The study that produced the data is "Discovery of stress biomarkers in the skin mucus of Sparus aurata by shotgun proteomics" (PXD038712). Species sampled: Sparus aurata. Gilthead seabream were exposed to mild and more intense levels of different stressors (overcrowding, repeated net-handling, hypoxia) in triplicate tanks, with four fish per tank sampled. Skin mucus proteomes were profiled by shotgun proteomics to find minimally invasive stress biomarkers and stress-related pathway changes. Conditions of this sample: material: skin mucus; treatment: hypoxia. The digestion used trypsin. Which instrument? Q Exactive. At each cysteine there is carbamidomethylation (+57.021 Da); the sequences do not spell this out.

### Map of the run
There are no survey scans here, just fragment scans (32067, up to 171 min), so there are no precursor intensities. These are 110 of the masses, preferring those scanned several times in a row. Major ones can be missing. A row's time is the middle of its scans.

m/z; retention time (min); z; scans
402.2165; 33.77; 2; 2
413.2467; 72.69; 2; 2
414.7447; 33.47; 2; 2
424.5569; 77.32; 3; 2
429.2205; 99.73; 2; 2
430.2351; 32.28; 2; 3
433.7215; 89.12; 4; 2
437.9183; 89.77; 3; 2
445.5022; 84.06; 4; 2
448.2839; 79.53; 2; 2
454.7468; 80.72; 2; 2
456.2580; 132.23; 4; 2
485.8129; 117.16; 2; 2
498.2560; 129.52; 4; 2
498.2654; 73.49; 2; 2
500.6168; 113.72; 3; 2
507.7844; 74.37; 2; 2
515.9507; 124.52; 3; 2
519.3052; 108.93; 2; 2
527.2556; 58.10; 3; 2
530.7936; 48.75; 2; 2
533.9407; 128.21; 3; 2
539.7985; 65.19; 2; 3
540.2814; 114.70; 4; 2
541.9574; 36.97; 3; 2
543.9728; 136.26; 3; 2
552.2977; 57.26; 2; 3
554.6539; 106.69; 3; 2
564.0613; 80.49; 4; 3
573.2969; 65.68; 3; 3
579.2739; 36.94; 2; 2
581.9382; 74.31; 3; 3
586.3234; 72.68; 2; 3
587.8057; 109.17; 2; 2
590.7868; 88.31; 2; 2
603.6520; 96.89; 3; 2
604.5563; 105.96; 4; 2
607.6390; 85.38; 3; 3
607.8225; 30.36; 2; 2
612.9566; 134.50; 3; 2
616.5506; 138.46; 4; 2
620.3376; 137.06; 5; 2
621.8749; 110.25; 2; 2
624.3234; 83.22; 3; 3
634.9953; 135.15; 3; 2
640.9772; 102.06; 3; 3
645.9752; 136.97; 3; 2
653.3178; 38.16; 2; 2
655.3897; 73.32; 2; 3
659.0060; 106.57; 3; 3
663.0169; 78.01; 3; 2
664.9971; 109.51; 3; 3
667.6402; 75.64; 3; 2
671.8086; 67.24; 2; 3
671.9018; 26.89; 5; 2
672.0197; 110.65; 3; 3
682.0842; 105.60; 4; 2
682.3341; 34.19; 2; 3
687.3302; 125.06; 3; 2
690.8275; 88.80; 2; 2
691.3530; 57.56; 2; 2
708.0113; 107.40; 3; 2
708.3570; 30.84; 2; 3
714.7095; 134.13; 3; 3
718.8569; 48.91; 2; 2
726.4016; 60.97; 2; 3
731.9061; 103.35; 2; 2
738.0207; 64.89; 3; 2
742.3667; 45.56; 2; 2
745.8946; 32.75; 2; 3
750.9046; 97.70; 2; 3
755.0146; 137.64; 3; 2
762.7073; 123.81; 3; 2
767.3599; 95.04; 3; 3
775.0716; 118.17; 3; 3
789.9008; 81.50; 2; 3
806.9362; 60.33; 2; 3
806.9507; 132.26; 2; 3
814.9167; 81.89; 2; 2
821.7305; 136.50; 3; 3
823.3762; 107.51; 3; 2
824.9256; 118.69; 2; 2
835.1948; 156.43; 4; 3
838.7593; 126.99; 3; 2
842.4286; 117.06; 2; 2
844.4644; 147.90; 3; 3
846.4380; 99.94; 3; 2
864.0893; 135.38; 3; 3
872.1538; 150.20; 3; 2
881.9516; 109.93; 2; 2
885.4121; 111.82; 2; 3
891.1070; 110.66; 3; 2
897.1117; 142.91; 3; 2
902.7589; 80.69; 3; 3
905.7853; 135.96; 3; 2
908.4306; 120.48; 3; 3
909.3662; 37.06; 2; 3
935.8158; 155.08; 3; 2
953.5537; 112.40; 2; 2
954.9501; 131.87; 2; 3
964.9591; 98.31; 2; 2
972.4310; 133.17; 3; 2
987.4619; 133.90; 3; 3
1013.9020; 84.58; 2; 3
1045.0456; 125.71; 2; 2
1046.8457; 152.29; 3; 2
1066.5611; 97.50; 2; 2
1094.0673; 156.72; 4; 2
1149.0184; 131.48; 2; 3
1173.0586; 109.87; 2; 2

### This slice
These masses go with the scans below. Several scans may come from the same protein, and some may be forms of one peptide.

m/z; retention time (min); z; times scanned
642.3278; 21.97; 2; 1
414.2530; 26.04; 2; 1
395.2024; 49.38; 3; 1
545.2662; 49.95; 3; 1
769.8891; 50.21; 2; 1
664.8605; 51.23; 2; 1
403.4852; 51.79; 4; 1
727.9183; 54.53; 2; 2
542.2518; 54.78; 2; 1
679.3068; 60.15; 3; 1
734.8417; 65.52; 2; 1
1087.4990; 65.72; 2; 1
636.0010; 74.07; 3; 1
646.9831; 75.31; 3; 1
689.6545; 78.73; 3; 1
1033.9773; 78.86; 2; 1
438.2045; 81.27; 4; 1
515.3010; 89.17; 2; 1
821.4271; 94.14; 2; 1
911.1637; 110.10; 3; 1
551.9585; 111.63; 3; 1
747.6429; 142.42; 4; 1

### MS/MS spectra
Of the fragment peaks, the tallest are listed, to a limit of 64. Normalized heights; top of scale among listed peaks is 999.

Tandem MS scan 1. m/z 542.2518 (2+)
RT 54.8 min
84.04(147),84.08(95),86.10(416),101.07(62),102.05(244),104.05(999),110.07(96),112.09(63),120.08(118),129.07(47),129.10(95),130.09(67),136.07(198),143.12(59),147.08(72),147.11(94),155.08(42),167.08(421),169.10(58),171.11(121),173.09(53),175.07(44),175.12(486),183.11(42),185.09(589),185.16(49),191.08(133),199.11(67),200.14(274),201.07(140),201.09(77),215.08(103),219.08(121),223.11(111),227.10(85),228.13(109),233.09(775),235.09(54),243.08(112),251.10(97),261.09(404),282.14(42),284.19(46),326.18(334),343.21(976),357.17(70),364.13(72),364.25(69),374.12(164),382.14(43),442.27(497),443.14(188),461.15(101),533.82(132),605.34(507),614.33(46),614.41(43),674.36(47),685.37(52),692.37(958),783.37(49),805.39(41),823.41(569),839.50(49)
Peak labels: [(175.12, "y1"), (343.21, "y3"), (442.27, "y4"), (605.34, "y5"), (692.37, "y6"), (823.41, "y7"), (261.09, "b2"), (326.18, "y3-NH3"), (674.36, "y6-H2O"), (805.39, "y7-H2O"), (243.08, "b2-H2O"), (374.12, "b3-H2O"), (461.15, "b4-H2O"), (102.05, "a1"), (233.09, "a2"), (364.13, "a3"), (169.10, "internal-PA"), (191.08, "internal-MS-CO"), (201.07, "internal-MS-H2O"), (219.08, "internal-MS"), (223.11, "internal-SY-CO"), (251.10, "internal-SY"), (382.14, "internal-MSY"), (84.04, "imm E-H2O"), (104.05, "imm M"), (112.09, "imm R-NH3"), (136.07, "imm Y")]
Putative peptide: EMMSYVPAR [almost certain]

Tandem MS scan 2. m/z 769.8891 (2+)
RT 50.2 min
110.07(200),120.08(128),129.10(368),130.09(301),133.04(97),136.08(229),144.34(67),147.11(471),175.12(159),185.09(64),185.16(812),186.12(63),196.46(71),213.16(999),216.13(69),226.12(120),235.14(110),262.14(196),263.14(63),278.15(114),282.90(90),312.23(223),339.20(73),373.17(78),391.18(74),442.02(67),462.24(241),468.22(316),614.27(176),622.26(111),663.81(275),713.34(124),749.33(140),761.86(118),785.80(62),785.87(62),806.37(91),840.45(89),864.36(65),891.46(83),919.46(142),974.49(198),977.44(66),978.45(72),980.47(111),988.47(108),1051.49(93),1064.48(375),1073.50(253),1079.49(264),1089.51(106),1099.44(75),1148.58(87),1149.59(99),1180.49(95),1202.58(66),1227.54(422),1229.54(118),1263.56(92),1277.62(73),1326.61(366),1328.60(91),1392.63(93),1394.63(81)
Peak labels: [(147.11, "y1"), (262.14, "y2"), (391.18, "y3"), (749.33, "y6"), (977.44, "y8"), (1064.48, "y9"), (1227.54, "y10"), (614.27, "y10^2"), (1326.61, "y11"), (663.81, "y11^2"), (713.34, "y12^2"), (213.16, "b2"), (312.23, "b3"), (1277.62, "b11"), (129.10, "y1-H2O"), (130.09, "y1-NH3"), (373.17, "y3-H2O"), (185.16, "a2"), (235.14, "internal-VY-CO"), (263.14, "internal-VY"), (136.08, "imm Y")]
Putative peptide: IVVYSLDRSDEDK [almost certain]

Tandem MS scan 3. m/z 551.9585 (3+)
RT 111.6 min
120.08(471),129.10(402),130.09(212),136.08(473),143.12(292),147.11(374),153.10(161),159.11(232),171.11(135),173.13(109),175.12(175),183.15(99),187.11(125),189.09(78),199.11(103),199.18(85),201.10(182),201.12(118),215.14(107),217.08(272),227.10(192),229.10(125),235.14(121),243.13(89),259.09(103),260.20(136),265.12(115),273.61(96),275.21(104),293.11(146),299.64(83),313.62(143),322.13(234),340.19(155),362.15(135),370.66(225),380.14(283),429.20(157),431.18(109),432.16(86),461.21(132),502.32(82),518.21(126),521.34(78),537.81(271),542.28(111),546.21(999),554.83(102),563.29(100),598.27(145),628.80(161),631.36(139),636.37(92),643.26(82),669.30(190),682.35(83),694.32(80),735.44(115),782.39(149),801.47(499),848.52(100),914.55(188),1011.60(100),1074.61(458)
Peak labels: [(147.11, "y1"), (260.20, "y2"), (502.32, "y4"), (631.36, "y5"), (801.47, "y7"), (914.55, "y8"), (1011.60, "y9"), (554.83, "y10^2"), (432.16, "b3"), (546.21, "b4"), (273.61, "b4^2"), (643.26, "b5"), (322.13, "b5^2"), (370.66, "b6^2"), (129.10, "y1-H2O"), (130.09, "y1-NH3"), (313.62, "b5-NH3^2"), (362.15, "b6-NH3^2"), (518.21, "a4"), (429.20, "internal-GLEE"), (431.18, "internal-CRN")]
Putative peptide: DCRNPPLGLEEILK [almost certain]

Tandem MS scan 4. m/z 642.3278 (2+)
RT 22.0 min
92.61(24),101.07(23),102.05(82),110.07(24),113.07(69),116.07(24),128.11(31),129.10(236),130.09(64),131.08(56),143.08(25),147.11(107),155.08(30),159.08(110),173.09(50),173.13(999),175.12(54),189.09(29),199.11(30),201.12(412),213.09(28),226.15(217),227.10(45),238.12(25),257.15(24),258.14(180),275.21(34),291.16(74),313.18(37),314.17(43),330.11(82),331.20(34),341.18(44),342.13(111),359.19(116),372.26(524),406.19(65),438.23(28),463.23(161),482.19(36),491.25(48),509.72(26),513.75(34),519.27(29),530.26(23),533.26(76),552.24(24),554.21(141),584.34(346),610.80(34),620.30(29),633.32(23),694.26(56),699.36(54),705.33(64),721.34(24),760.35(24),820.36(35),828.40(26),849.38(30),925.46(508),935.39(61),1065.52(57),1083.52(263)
Peak labels: [(147.11, "y1"), (275.21, "y2"), (372.26, "y3"), (584.34, "y5"), (699.36, "y6"), (828.40, "y7"), (925.46, "y8"), (463.23, "y8^2"), (513.75, "y9^2"), (1083.52, "y10"), (201.12, "b2"), (258.14, "b3"), (359.19, "b4"), (129.10, "y1-H2O"), (130.09, "y1-NH3"), (406.19, "y7-NH3^2"), (1065.52, "y10-H2O"), (533.26, "y10-H2O^2"), (341.18, "b4-H2O"), (438.23, "b5-H2O"), (173.13, "a2"), (331.20, "a4"), (633.32, "p-H2O^2"), (131.08, "internal-GT-CO"), (159.08, "internal-GT"), (199.11, "internal-TP"), (213.09, "internal-DP"), (226.15, "internal-PK"), (227.10, "internal-PE"), (342.13, "internal-PED"), (554.21, "internal-PEDPD"), (102.05, "imm E")]
Putative peptide: SIGTPEDPDPKK [almost certain]

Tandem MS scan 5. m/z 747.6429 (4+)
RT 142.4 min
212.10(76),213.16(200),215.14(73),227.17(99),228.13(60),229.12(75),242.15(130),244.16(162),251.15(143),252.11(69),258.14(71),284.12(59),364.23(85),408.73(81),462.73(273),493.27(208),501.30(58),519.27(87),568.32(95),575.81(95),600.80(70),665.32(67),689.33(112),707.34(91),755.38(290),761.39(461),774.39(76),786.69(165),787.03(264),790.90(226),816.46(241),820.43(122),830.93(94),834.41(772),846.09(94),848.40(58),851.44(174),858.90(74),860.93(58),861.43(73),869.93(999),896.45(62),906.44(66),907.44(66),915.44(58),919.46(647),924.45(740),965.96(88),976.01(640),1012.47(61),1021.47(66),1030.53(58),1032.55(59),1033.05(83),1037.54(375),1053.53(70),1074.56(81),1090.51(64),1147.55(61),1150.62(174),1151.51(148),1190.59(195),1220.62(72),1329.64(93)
Peak labels: [(568.32, "y4"), (851.44, "y7"), (1190.59, "y10"), (755.38, "y12^2"), (790.90, "y13^2"), (834.41, "y14^2"), (869.93, "y15^2"), (919.46, "y16^2"), (976.01, "y17^2"), (1032.55, "y18^2"), (251.15, "b2"), (364.23, "b3"), (493.27, "b4"), (761.39, "b7"), (924.45, "b8"), (462.73, "b8^2"), (1037.54, "b9"), (519.27, "b9^2"), (1150.62, "b10"), (575.81, "b10^2"), (860.93, "y15-H2O^2"), (906.44, "b8-H2O"), (896.45, "a8"), (212.10, "internal-PN"), (213.16, "internal-LV"), (227.17, "internal-IL"), (258.14, "internal-VAS"), (284.12, "internal-EPG"), (861.43, "y15-H2O^2 13C"), (907.44, "b8-H2O 13C"), (1033.05, "y18^2 13C")]
Putative peptide: LHLEPGNYILVASAYRPNQPGEFFVR [almost certain]

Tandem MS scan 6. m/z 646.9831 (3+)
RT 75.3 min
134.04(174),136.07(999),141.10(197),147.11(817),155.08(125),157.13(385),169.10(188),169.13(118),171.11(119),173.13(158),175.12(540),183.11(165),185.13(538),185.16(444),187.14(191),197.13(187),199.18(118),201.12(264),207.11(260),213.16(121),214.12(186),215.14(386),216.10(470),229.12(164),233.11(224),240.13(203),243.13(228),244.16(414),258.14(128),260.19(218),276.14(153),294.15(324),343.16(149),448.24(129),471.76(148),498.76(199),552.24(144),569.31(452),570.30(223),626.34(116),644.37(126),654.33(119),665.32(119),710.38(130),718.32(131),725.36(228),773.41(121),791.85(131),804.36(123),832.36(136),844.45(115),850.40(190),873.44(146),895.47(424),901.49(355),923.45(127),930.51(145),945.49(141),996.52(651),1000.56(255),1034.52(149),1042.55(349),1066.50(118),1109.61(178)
Peak labels: [(147.11, "y1"), (244.16, "y2"), (710.38, "y6"), (873.44, "y7"), (243.13, "b2"), (552.24, "b5"), (665.32, "b6"), (1066.50, "b10"), (791.85, "b14^2"), (718.32, "b13-H2O^2"), (215.14, "a2"), (136.07, "imm Y")]
Putative peptide: IEGDHIVCAAYSHELPK [almost certain]

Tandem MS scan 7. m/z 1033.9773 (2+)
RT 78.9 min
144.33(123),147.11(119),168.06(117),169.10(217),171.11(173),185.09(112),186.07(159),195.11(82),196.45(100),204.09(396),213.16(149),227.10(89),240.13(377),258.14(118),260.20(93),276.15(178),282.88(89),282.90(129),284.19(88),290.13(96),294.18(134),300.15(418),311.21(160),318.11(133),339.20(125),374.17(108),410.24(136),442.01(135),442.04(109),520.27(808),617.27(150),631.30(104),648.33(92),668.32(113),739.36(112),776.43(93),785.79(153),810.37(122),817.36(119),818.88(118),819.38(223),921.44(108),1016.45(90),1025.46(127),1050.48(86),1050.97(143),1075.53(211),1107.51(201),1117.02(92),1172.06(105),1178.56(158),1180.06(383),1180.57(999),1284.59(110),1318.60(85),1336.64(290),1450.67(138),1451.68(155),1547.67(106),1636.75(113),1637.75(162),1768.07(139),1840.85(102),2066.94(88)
Peak labels: [(147.11, "y1"), (276.15, "y2"), (520.27, "y4"), (648.33, "y5"), (776.43, "y6"), (1107.51, "y9"), (1178.56, "y10"), (1336.64, "y12"), (1450.67, "y13"), (1636.75, "y14"), (818.88, "y14^2"), (171.11, "b2"), (300.15, "b3"), (617.27, "b5"), (1547.67, "b14"), (258.14, "y2-H2O"), (631.30, "y5-NH3"), (810.37, "y14-NH3^2"), (1025.46, "p-NH3^2"), (2066.94, "p"), (318.11, "internal-GEM"), (374.17, "internal-PFE"), (819.38, "y14^2 13C"), (1451.68, "y13 13C"), (1637.75, "y14 13C")]
Putative peptide: LGEMWNGTASEDKQPFEK [almost certain]

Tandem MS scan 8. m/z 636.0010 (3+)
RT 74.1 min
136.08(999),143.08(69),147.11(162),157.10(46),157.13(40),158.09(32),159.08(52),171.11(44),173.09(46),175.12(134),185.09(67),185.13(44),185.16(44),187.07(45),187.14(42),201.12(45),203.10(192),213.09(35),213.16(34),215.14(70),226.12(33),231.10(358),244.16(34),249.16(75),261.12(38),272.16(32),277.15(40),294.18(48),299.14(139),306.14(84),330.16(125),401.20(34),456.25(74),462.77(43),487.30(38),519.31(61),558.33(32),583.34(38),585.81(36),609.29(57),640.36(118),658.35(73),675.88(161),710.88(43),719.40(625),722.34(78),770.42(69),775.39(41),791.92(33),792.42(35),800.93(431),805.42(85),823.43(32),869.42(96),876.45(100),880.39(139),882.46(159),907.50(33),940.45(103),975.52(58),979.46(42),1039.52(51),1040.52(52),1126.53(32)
Peak labels: [(175.12, "y1"), (456.25, "y4"), (462.77, "y8^2"), (519.31, "y9^2"), (583.34, "y10^2"), (640.36, "y11^2"), (675.88, "y12^2"), (719.40, "y13^2"), (800.93, "y14^2"), (882.46, "y15^2"), (143.08, "b2"), (306.14, "b3"), (158.09, "y1-NH3"), (907.50, "y8-NH3"), (710.88, "y13-NH3^2"), (791.92, "y14-H2O^2"), (792.42, "y14-NH3^2"), (157.10, "internal-PS-CO"), (157.13, "internal-LA-CO"), (159.08, "internal-SA"), (185.09, "internal-PS"), (185.13, "internal-LA"), (136.08, "imm Y")]
Putative peptide: AAYYSANQLAQLRPSPR [almost certain]

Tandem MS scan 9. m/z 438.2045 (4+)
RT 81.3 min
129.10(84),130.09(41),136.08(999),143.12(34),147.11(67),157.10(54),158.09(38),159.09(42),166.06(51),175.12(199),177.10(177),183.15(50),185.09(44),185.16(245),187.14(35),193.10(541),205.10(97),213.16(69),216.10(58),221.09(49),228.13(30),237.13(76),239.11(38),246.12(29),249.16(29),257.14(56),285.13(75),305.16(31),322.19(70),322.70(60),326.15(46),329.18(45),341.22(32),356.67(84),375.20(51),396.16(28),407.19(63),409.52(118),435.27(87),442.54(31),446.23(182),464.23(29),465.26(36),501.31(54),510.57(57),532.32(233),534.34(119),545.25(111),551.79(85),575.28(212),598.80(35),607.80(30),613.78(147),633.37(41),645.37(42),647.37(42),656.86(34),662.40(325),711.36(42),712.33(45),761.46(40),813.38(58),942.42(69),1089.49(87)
Peak labels: [(175.12, "y1"), (375.20, "y3"), (446.23, "y4"), (575.28, "y5"), (712.33, "y6"), (356.67, "y6^2"), (813.38, "y7"), (407.19, "y7^2"), (942.42, "y8"), (1089.49, "y9"), (545.25, "y9^2"), (613.78, "y10^2"), (409.52, "y10^3"), (442.54, "y11^3"), (510.57, "y13^3"), (221.09, "b2"), (158.09, "y1-NH3"), (193.10, "a2"), (177.10, "internal-GF-CO"), (205.10, "internal-GF"), (237.13, "internal-VH"), (239.11, "internal-TH"), (257.14, "internal-HF-CO"), (285.13, "internal-HF"), (136.08, "imm Y")]
Putative peptide: GYGFVHFETHEAAER [almost certain]
Further peaks fit a co-eluting peptide: LVQVLFR/2 at m/z 437.78, with b2 213.16, y2 322.19, b3 341.22, y3 435.27, y4 534.34, y5 662.40, y6 761.46

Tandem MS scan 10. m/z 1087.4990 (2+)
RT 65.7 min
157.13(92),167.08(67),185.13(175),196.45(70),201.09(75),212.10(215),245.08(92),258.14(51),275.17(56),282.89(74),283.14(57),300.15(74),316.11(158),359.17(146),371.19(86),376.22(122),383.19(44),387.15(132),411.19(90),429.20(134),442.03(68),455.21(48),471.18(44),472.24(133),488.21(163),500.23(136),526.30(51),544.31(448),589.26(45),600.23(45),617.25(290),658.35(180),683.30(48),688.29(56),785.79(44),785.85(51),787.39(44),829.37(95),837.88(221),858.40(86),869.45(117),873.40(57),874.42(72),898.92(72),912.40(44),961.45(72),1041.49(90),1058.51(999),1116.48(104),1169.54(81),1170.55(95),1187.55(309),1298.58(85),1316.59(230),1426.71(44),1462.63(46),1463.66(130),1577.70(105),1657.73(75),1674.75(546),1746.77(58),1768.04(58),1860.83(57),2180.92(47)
Peak labels: [(275.17, "y2"), (376.22, "y3"), (544.31, "y5"), (658.35, "y6"), (787.39, "y7"), (874.42, "y8"), (961.45, "y9"), (1058.51, "y10"), (1187.55, "y11"), (1316.59, "y12"), (1463.66, "y13"), (1577.70, "y14"), (1674.75, "y15"), (837.88, "y15^2"), (873.40, "y16^2"), (1860.83, "y17"), (185.13, "b2"), (429.20, "b4"), (500.23, "b5"), (858.40, "b8"), (1116.48, "b10"), (258.14, "y2-NH3"), (526.30, "y5-H2O"), (1041.49, "y10-NH3"), (1169.54, "y11-H2O"), (1298.58, "y12-H2O"), (1657.73, "y15-NH3"), (829.37, "y15-NH3^2"), (411.19, "b4-H2O"), (157.13, "a2"), (472.24, "a5"), (201.09, "internal-AE"), (212.10, "internal-PN"), (245.08, "internal-ED"), (283.14, "internal-APN"), (316.11, "internal-AED"), (359.17, "internal-PNF"), (387.15, "internal-AEDA"), (488.21, "internal-PNFE"), (617.25, "internal-PNFEE"), (1170.55, "y11-H2O 13C")]
Putative peptide: LAEDAPNFEEPSSENPATQK [almost certain]

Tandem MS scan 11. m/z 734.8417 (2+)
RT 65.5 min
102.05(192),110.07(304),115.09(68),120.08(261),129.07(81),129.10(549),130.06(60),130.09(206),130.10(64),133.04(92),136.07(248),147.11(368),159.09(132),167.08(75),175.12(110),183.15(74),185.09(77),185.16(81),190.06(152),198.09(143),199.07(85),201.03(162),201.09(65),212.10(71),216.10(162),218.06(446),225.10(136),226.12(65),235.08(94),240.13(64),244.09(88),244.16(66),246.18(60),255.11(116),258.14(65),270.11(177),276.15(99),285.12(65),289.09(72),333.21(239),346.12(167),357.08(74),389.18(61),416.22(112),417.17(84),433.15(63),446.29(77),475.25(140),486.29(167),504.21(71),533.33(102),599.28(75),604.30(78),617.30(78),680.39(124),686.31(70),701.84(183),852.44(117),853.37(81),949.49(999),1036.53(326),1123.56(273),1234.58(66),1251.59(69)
Peak labels: [(147.11, "y1"), (246.18, "y2"), (333.21, "y3"), (446.29, "y4"), (533.33, "y5"), (680.39, "y6"), (852.44, "y8"), (949.49, "y9"), (475.25, "y9^2"), (1036.53, "y10"), (1123.56, "y11"), (218.06, "b2"), (346.12, "b3"), (433.15, "b4"), (129.10, "y1-H2O"), (130.09, "y1-NH3"), (1234.58, "y12-NH3"), (190.06, "a2"), (167.08, "internal-SP-H2O"), (185.09, "internal-SP"), (198.09, "internal-QS-H2O"), (216.10, "internal-QS"), (270.11, "internal-PGD"), (289.09, "internal-CQ"), (417.17, "internal-PGDF"), (504.21, "internal-PGDFS"), (120.08, "imm F"), (133.04, "imm C(cam)")]
Putative peptide: GCQSSPGDFSISVK [almost certain]

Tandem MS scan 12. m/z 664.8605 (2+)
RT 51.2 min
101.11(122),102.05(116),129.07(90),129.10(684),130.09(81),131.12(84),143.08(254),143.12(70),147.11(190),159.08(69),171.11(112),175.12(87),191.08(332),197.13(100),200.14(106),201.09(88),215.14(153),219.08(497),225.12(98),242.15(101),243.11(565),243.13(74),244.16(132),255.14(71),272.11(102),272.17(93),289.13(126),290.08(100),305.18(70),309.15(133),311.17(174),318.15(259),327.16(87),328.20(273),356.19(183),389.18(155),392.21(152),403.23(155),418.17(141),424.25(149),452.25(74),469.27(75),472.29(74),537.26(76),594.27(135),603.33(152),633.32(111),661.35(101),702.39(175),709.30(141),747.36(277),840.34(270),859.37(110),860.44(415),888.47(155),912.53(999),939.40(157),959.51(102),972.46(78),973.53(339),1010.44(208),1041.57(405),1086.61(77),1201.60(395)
Peak labels: [(147.11, "y1"), (403.23, "y4"), (633.32, "y6"), (747.36, "y7"), (860.44, "y8"), (973.53, "y9"), (1086.61, "y10"), (129.07, "b2"), (243.11, "b3"), (356.19, "b4"), (469.27, "b5"), (129.10, "y1-H2O"), (130.09, "y1-NH3"), (200.14, "y2-H2O"), (328.20, "y3-H2O"), (452.25, "b5-NH3"), (101.11, "imm K"), (102.05, "imm E")]
Putative peptide: AGNILLNTEGQAK [almost certain]

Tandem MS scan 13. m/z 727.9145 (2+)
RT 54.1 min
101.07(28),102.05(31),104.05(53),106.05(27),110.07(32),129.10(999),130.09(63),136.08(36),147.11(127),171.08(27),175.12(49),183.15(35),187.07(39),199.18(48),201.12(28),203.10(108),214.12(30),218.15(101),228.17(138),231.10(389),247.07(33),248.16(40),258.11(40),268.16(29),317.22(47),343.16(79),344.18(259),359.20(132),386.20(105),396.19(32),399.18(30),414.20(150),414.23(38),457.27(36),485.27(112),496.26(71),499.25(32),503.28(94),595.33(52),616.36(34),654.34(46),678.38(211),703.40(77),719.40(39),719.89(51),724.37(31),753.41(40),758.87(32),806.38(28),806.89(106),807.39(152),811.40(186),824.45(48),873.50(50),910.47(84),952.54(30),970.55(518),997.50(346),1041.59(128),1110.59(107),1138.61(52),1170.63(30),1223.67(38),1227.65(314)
Peak labels: [(147.11, "y1"), (218.15, "y2"), (317.22, "y3"), (503.28, "y5"), (616.36, "y6"), (703.40, "y7"), (873.50, "y9"), (970.55, "y10"), (1041.59, "y11"), (1170.63, "y12"), (1227.65, "y13"), (678.38, "y14^2"), (228.17, "b2"), (414.23, "b4"), (485.27, "b5"), (952.54, "b10"), (1138.61, "b12"), (129.10, "y1-H2O"), (130.09, "y1-NH3"), (201.12, "y2-NH3"), (268.16, "b3-NH3"), (457.27, "a5"), (719.40, "p-NH3^2"), (258.11, "internal-GEA"), (386.20, "internal-KGEA"), (102.05, "imm E")]
Putative peptide: VKGEAPGLSIGEVAK [almost certain]

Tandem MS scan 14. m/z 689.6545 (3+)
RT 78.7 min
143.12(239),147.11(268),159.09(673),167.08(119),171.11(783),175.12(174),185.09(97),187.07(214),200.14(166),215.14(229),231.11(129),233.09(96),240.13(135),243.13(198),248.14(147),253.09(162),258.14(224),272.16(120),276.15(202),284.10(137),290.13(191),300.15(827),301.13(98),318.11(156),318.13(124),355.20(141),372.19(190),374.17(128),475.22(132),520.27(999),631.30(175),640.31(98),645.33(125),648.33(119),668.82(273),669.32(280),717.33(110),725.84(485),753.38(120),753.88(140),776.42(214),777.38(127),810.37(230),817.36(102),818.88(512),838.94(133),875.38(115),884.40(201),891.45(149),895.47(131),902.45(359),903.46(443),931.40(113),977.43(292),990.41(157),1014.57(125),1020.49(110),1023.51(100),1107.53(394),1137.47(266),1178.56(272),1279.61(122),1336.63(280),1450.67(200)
The same neutral mass as scan 7, at another charge and at about the same time. The peaks in common include scan 7's y4, y5, y6, y9, y10, y12, y13 and y14^2.
Peak labels: [(147.11, "y1"), (276.15, "y2"), (520.27, "y4"), (648.33, "y5"), (776.42, "y6"), (891.45, "y7"), (1020.49, "y8"), (1107.53, "y9"), (1178.56, "y10"), (1279.61, "y11"), (640.31, "y11^2"), (1336.63, "y12"), (668.82, "y12^2"), (1450.67, "y13"), (725.84, "y13^2"), (818.88, "y14^2"), (884.40, "y15^2"), (977.43, "y17^2"), (171.11, "b2"), (300.15, "b3"), (258.14, "y2-H2O"), (631.30, "y5-NH3"), (717.33, "y13-NH3^2"), (810.37, "y14-NH3^2"), (143.12, "a2"), (272.16, "a3"), (187.07, "internal-GE"), (290.13, "internal-MW-CO"), (301.13, "internal-WN"), (318.11, "internal-GEM"), (318.13, "internal-MW"), (374.17, "internal-PFE"), (159.09, "imm W"), (669.32, "y12^2 13C")]
Putative peptide: LGEMWNGTASEDKQPFEK [almost certain]

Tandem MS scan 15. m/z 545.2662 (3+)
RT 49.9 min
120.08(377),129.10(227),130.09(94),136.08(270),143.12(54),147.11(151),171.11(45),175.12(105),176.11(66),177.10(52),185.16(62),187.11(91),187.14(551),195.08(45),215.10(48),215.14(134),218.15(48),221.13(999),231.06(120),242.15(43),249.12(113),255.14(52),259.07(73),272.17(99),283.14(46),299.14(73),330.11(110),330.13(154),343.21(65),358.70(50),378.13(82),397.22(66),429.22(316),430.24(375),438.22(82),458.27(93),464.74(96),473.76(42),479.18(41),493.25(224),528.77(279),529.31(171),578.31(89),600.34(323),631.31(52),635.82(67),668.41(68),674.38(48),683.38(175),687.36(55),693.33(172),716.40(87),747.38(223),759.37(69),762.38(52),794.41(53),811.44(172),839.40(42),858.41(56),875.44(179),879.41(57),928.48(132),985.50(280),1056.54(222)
Peak labels: [(147.11, "y1"), (218.15, "y2"), (716.40, "y6"), (358.70, "y6^2"), (928.48, "y8"), (464.74, "y8^2"), (985.50, "y9"), (493.25, "y9^2"), (1056.54, "y10"), (528.77, "y10^2"), (578.31, "y11^2"), (635.82, "y12^2"), (693.33, "y13^2"), (249.12, "b2"), (479.18, "b4"), (129.10, "y1-H2O"), (130.09, "y1-NH3"), (221.13, "a2"), (330.13, "internal-DDV"), (378.13, "internal-FDD"), (120.08, "imm F")]
Putative peptide: TFDDVAGPDDRLNAK [almost certain]
Further peaks fit a co-eluting peptide: TLQM[Oxidation]AVSAPR/2 at m/z 545.29, with y1 175.12, b2 215.14, y2 272.17, y4 430.24, y5 529.31, y6 600.34, y7 747.38, y8 875.44

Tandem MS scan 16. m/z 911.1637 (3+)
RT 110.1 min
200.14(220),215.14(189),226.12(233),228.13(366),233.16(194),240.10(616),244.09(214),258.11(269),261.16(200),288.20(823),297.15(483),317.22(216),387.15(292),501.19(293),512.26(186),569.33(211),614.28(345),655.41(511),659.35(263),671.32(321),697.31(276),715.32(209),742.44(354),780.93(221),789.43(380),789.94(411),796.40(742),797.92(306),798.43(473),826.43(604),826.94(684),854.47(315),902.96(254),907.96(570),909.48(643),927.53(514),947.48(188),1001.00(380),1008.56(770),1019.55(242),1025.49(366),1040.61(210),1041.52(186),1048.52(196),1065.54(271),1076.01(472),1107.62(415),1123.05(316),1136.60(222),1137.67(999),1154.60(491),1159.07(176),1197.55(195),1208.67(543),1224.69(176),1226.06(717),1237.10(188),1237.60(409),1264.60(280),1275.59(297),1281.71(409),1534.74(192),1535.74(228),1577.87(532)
Peak labels: [(317.22, "y3"), (655.41, "y6"), (742.44, "y7"), (927.53, "y9"), (1040.61, "y10"), (1137.67, "y11"), (569.33, "y11^2"), (1224.69, "y12"), (1281.71, "y13"), (1577.87, "y16"), (789.43, "y16^2"), (228.13, "b2"), (1041.52, "b9"), (1154.60, "b10"), (902.96, "b17^2"), (780.93, "y16-NH3^2"), (512.26, "b9-H2O^2"), (1136.60, "b10-H2O"), (200.14, "a2"), (297.15, "internal-PAQ"), (671.32, "internal-PPMTMI"), (789.94, "y16^2 13C")]
Putative peptide: QVQKPPMTMIPAQGSPLGQSPQLGLK [highly likely]

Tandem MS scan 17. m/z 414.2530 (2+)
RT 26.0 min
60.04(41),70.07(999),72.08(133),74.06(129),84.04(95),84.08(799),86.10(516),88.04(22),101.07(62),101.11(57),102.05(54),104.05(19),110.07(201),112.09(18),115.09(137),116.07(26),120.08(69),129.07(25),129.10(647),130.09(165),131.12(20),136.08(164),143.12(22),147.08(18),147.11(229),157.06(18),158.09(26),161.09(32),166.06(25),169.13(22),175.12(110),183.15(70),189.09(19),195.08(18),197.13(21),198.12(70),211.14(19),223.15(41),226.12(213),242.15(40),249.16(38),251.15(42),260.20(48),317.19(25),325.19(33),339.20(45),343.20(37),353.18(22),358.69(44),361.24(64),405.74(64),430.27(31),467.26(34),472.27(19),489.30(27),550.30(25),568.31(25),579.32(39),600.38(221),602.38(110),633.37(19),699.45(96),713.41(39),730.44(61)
Peak labels: [(147.11, "y1"), (260.20, "y2"), (361.24, "y3"), (489.30, "y4"), (602.38, "y5"), (730.44, "y6"), (226.12, "b2"), (339.20, "b3"), (467.26, "b4"), (568.31, "b5"), (129.10, "y1-H2O"), (130.09, "y1-NH3"), (472.27, "y4-NH3"), (713.41, "y6-NH3"), (550.30, "b5-H2O"), (198.12, "a2"), (405.74, "p-NH3^2"), (242.15, "internal-QI"), (325.19, "internal-IQT-H2O"), (343.20, "internal-IQT"), (70.07, "imm P"), (74.06, "imm T"), (84.04, "imm Q-NH3"), (84.08, "imm K-NH3"), (86.10, "imm L/I"), (101.07, "imm Q"), (101.11, "imm K")]
Putative peptide: PQIQTLK [highly likely]

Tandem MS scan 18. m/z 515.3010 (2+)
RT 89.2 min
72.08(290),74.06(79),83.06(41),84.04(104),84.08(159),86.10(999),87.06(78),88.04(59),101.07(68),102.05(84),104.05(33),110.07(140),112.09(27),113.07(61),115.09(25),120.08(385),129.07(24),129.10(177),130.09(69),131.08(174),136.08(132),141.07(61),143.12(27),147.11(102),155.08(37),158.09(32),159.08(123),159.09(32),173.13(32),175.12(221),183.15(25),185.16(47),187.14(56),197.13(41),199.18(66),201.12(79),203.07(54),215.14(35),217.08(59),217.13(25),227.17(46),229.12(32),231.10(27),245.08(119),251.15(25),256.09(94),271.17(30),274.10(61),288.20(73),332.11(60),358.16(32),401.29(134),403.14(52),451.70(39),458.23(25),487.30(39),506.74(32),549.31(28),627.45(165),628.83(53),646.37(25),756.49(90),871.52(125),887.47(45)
Peak labels: [(175.12, "y1"), (288.20, "y2"), (401.29, "y3"), (627.45, "y5"), (756.49, "y6"), (871.52, "y7"), (159.08, "b2"), (274.10, "b3"), (403.14, "b4"), (158.09, "y1-NH3"), (271.17, "y2-NH3"), (141.07, "b2-H2O"), (256.09, "b3-H2O"), (131.08, "a2"), (199.18, "internal-IL-CO"), (203.07, "internal-SD"), (217.08, "internal-DE-CO"), (227.17, "internal-IL"), (245.08, "internal-DE"), (332.11, "internal-SDE"), (358.16, "internal-DEI"), (84.04, "imm E-H2O"), (86.10, "imm L/I"), (88.04, "imm D"), (102.05, "imm E"), (112.09, "imm R-NH3")]
Putative peptide: ASDEILLLR [almost certain]

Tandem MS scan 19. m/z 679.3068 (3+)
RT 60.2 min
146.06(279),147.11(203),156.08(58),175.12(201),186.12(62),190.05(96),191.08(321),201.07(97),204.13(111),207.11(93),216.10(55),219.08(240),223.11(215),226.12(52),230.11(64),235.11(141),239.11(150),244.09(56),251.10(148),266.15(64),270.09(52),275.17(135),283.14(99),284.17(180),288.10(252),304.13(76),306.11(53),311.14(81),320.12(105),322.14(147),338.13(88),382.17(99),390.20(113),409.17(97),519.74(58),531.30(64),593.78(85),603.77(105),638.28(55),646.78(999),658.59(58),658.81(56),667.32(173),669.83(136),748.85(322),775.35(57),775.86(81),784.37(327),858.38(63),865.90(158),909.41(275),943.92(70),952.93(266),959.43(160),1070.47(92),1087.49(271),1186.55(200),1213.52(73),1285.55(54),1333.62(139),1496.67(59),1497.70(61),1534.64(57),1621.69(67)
Peak labels: [(147.11, "y1"), (284.17, "y2"), (207.11, "y3^2"), (858.38, "y6"), (959.43, "y7"), (1087.49, "y8"), (1186.55, "y9"), (593.78, "y9^2"), (1333.62, "y10"), (667.32, "y10^2"), (748.85, "y11^2"), (784.37, "y12^2"), (865.90, "y13^2"), (909.41, "y14^2"), (952.93, "y15^2"), (219.08, "b2"), (306.11, "b3"), (1070.47, "y8-NH3"), (658.81, "y10-NH3^2"), (775.35, "y12-H2O^2"), (943.92, "y15-H2O^2"), (201.07, "b2-H2O"), (288.10, "b3-H2O"), (191.08, "a2"), (223.11, "internal-SY-CO"), (230.11, "internal-QT"), (235.11, "internal-YA"), (251.10, "internal-SY"), (283.14, "internal-YF-CO"), (304.13, "internal-SYA-H2O"), (311.14, "internal-YF"), (320.12, "internal-SSY-H2O"), (322.14, "internal-SYA"), (338.13, "internal-SSY"), (382.17, "internal-AYF"), (409.17, "internal-SSYA"), (775.86, "y12-H2O^2 13C")]
Putative peptide: MSSYAYFVQTCREEHK [almost certain]

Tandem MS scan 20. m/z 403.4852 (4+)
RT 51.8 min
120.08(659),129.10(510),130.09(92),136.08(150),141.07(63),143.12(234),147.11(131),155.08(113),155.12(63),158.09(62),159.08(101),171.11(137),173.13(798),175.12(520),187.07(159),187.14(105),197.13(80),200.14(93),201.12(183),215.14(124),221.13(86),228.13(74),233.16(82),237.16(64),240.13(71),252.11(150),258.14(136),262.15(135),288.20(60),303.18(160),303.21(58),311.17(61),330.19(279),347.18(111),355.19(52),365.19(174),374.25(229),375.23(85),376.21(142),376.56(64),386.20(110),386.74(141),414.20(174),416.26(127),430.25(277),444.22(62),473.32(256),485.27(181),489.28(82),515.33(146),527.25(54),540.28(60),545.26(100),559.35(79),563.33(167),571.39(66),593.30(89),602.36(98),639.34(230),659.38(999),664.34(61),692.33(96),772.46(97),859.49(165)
Against scan 13, the neutral mass is about 156.10 Da heavier. Recurring here: that scan's b5. Shifted by that mass: scan 13's y1 to 303.21 (y2 here), y2 to 374.25 (y3 here), y3 to 473.32 (y4 here), y5 to 659.38 (y6 here), y6 to 772.46 (y7 here).
Peak labels: [(175.12, "y1"), (303.21, "y2"), (374.25, "y3"), (473.32, "y4"), (237.16, "y4^2"), (602.36, "y5"), (659.38, "y6"), (330.19, "y6^2"), (772.46, "y7"), (386.74, "y7^2"), (859.49, "y8"), (430.25, "y8^2"), (485.27, "b5"), (639.34, "b7"), (158.09, "y1-NH3"), (311.17, "b7-H2O^2"), (240.13, "internal-GLS-H2O"), (258.14, "internal-GLS"), (355.19, "internal-PGLS"), (386.20, "internal-KGEA")]
Putative peptide: VKGEAPGLSIGEVAKR [almost certain]

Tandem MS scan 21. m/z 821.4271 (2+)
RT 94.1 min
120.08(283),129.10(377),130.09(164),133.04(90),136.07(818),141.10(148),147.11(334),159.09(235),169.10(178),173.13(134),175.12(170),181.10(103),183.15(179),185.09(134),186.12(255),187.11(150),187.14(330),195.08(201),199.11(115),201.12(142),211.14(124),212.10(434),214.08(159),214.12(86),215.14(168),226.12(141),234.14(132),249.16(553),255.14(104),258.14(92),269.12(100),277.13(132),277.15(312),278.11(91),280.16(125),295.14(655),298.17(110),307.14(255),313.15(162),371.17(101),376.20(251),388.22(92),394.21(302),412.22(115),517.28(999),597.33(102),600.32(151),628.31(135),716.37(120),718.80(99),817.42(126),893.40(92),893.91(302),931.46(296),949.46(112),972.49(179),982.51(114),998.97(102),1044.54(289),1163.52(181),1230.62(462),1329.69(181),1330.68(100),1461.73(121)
Peak labels: [(147.11, "y1"), (307.14, "y2"), (517.28, "y4"), (716.37, "y6"), (817.42, "y7"), (931.46, "y8"), (1044.54, "y9"), (1230.62, "y10"), (1329.69, "y11"), (212.10, "b2"), (313.15, "b3"), (412.22, "b4"), (129.10, "y1-H2O"), (130.09, "y1-NH3"), (628.31, "y5-NH3"), (195.08, "b2-NH3"), (295.14, "b3-H2O"), (394.21, "b4-H2O"), (173.13, "internal-TV-CO"), (181.10, "internal-PT-H2O"), (183.15, "internal-PL-CO"), (199.11, "internal-PT"), (201.12, "internal-TV"), (211.14, "internal-PL"), (226.12, "internal-QP"), (280.16, "internal-PTV-H2O"), (298.17, "internal-PTV"), (371.17, "internal-PLC"), (597.33, "internal-PTVWL"), (133.04, "imm C(cam)"), (159.09, "imm W")]
Putative peptide: NPTVWLNTAQPLCK [almost certain]

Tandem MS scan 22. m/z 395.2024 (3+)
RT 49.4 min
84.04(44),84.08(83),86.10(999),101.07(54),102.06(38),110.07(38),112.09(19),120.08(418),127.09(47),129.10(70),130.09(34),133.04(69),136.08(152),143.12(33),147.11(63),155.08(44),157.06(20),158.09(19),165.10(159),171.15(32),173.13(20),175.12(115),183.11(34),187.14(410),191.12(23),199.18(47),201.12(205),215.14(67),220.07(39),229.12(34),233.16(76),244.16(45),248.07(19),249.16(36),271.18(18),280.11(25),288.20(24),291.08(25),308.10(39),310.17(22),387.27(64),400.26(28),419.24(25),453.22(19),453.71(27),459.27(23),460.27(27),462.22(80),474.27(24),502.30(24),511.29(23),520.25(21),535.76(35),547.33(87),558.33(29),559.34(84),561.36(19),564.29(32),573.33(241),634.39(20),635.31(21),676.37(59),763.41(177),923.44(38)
Peak labels: [(147.11, "y1"), (244.16, "y2"), (400.26, "y3"), (547.33, "y4"), (676.37, "y5"), (763.41, "y6"), (923.44, "y7"), (462.22, "y7^2"), (535.76, "y8^2"), (129.10, "y1-H2O"), (130.09, "y1-NH3"), (453.22, "y7-H2O^2"), (453.71, "y7-NH3^2"), (233.16, "a2"), (220.07, "internal-CS-CO"), (248.07, "internal-CS"), (280.11, "internal-FC-CO"), (308.10, "internal-FC"), (520.25, "internal-SEFR"), (84.04, "imm E-H2O"), (84.08, "imm K-NH3"), (86.10, "imm L/I"), (102.06, "imm E"), (112.09, "imm R-NH3"), (120.08, "imm F"), (133.04, "imm C(cam)")]
Putative peptide: IFCSEFRPK [almost certain]

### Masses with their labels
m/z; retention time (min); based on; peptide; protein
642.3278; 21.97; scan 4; SIGTPEDPDPKK; capn12
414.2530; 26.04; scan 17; PQIQTLK; -
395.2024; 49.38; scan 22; IFCSEFRPK; High mobility group-T protein-like (A0A671YGC2)
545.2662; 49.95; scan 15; TFDDVAGPDDRLNAK; capn12
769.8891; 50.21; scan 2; IVVYSLDRSDEDK; EIF4G2
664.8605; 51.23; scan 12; AGNILLNTEGQAK; non-specific serine/threonine protein kinase (A0A671UER4)
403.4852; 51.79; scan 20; VKGEAPGLSIGEVAKR; High mobility group-T protein-like (A0A671YGC2)
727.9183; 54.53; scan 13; VKGEAPGLSIGEVAK; High mobility group-T protein-like (A0A671YGC2)
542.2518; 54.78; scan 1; EMMSYVPAR; High mobility group-T protein-like (A0A671YGC2)
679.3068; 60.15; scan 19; MSSYAYFVQTCREEHK; High mobility group-T protein-like (A0A671YGC2)
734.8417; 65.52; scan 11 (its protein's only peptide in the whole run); GCQSSPGDFSISVK; grap2a (rests on one peptide)
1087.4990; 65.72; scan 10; LAEDAPNFEEPSSENPATQK; EIF4G2
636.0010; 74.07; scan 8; AAYYSANQLAQLRPSPR; pabpc1a
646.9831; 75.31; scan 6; IEGDHIVCAAYSHELPK; RPL5
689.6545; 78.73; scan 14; LGEMWNGTASEDKQPFEK; High mobility group-T protein-like (A0A671YGC2)
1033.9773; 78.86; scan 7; LGEMWNGTASEDKQPFEK; High mobility group-T protein-like (A0A671YGC2)
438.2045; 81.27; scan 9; GYGFVHFETHEAAER; pabpc1a
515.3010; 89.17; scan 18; ASDEILLLR; capn12
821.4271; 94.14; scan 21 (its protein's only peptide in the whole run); NPTVWLNTAQPLCK; MBD2 (rests on one peptide)
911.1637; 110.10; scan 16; QVQKPPMTMIPAQGSPLGQSPQLGLK; EIF4G2
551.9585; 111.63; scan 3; DCRNPPLGLEEILK; HSPBP1
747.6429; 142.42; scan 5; LHLEPGNYILVASAYRPNQPGEFFVR; capn12

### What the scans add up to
- Scans 1, 7, 13, 14, 19, 20 and 22: 6 peptides of High mobility group-T protein-like (LOC115594324, A0A671YGC2). These scans cover residues 12-27, 73-81 and 103-145 of its 206 residues.
- Scans 2, 10 and 16: 3 peptides of Eukaryotic translation initiation factor 4 gamma 2 (EIF4G2, A0A671XJ53). These scans cover residues 163-182, 512-537 and 602-614 of its 923 residues.
- Scans 4, 5, 15 and 18: 4 peptides of Calpain 12 (capn12, A0A671VZW4). These scans cover residues 58-69, 274-282, 512-537 and 576-590 of its 733 residues.
- Scans 8 and 9: 2 peptides of Polyadenylate-binding protein (pabpc1a, A0A671V875). These scans cover residues 139-153 and 420-436 of its 635 residues.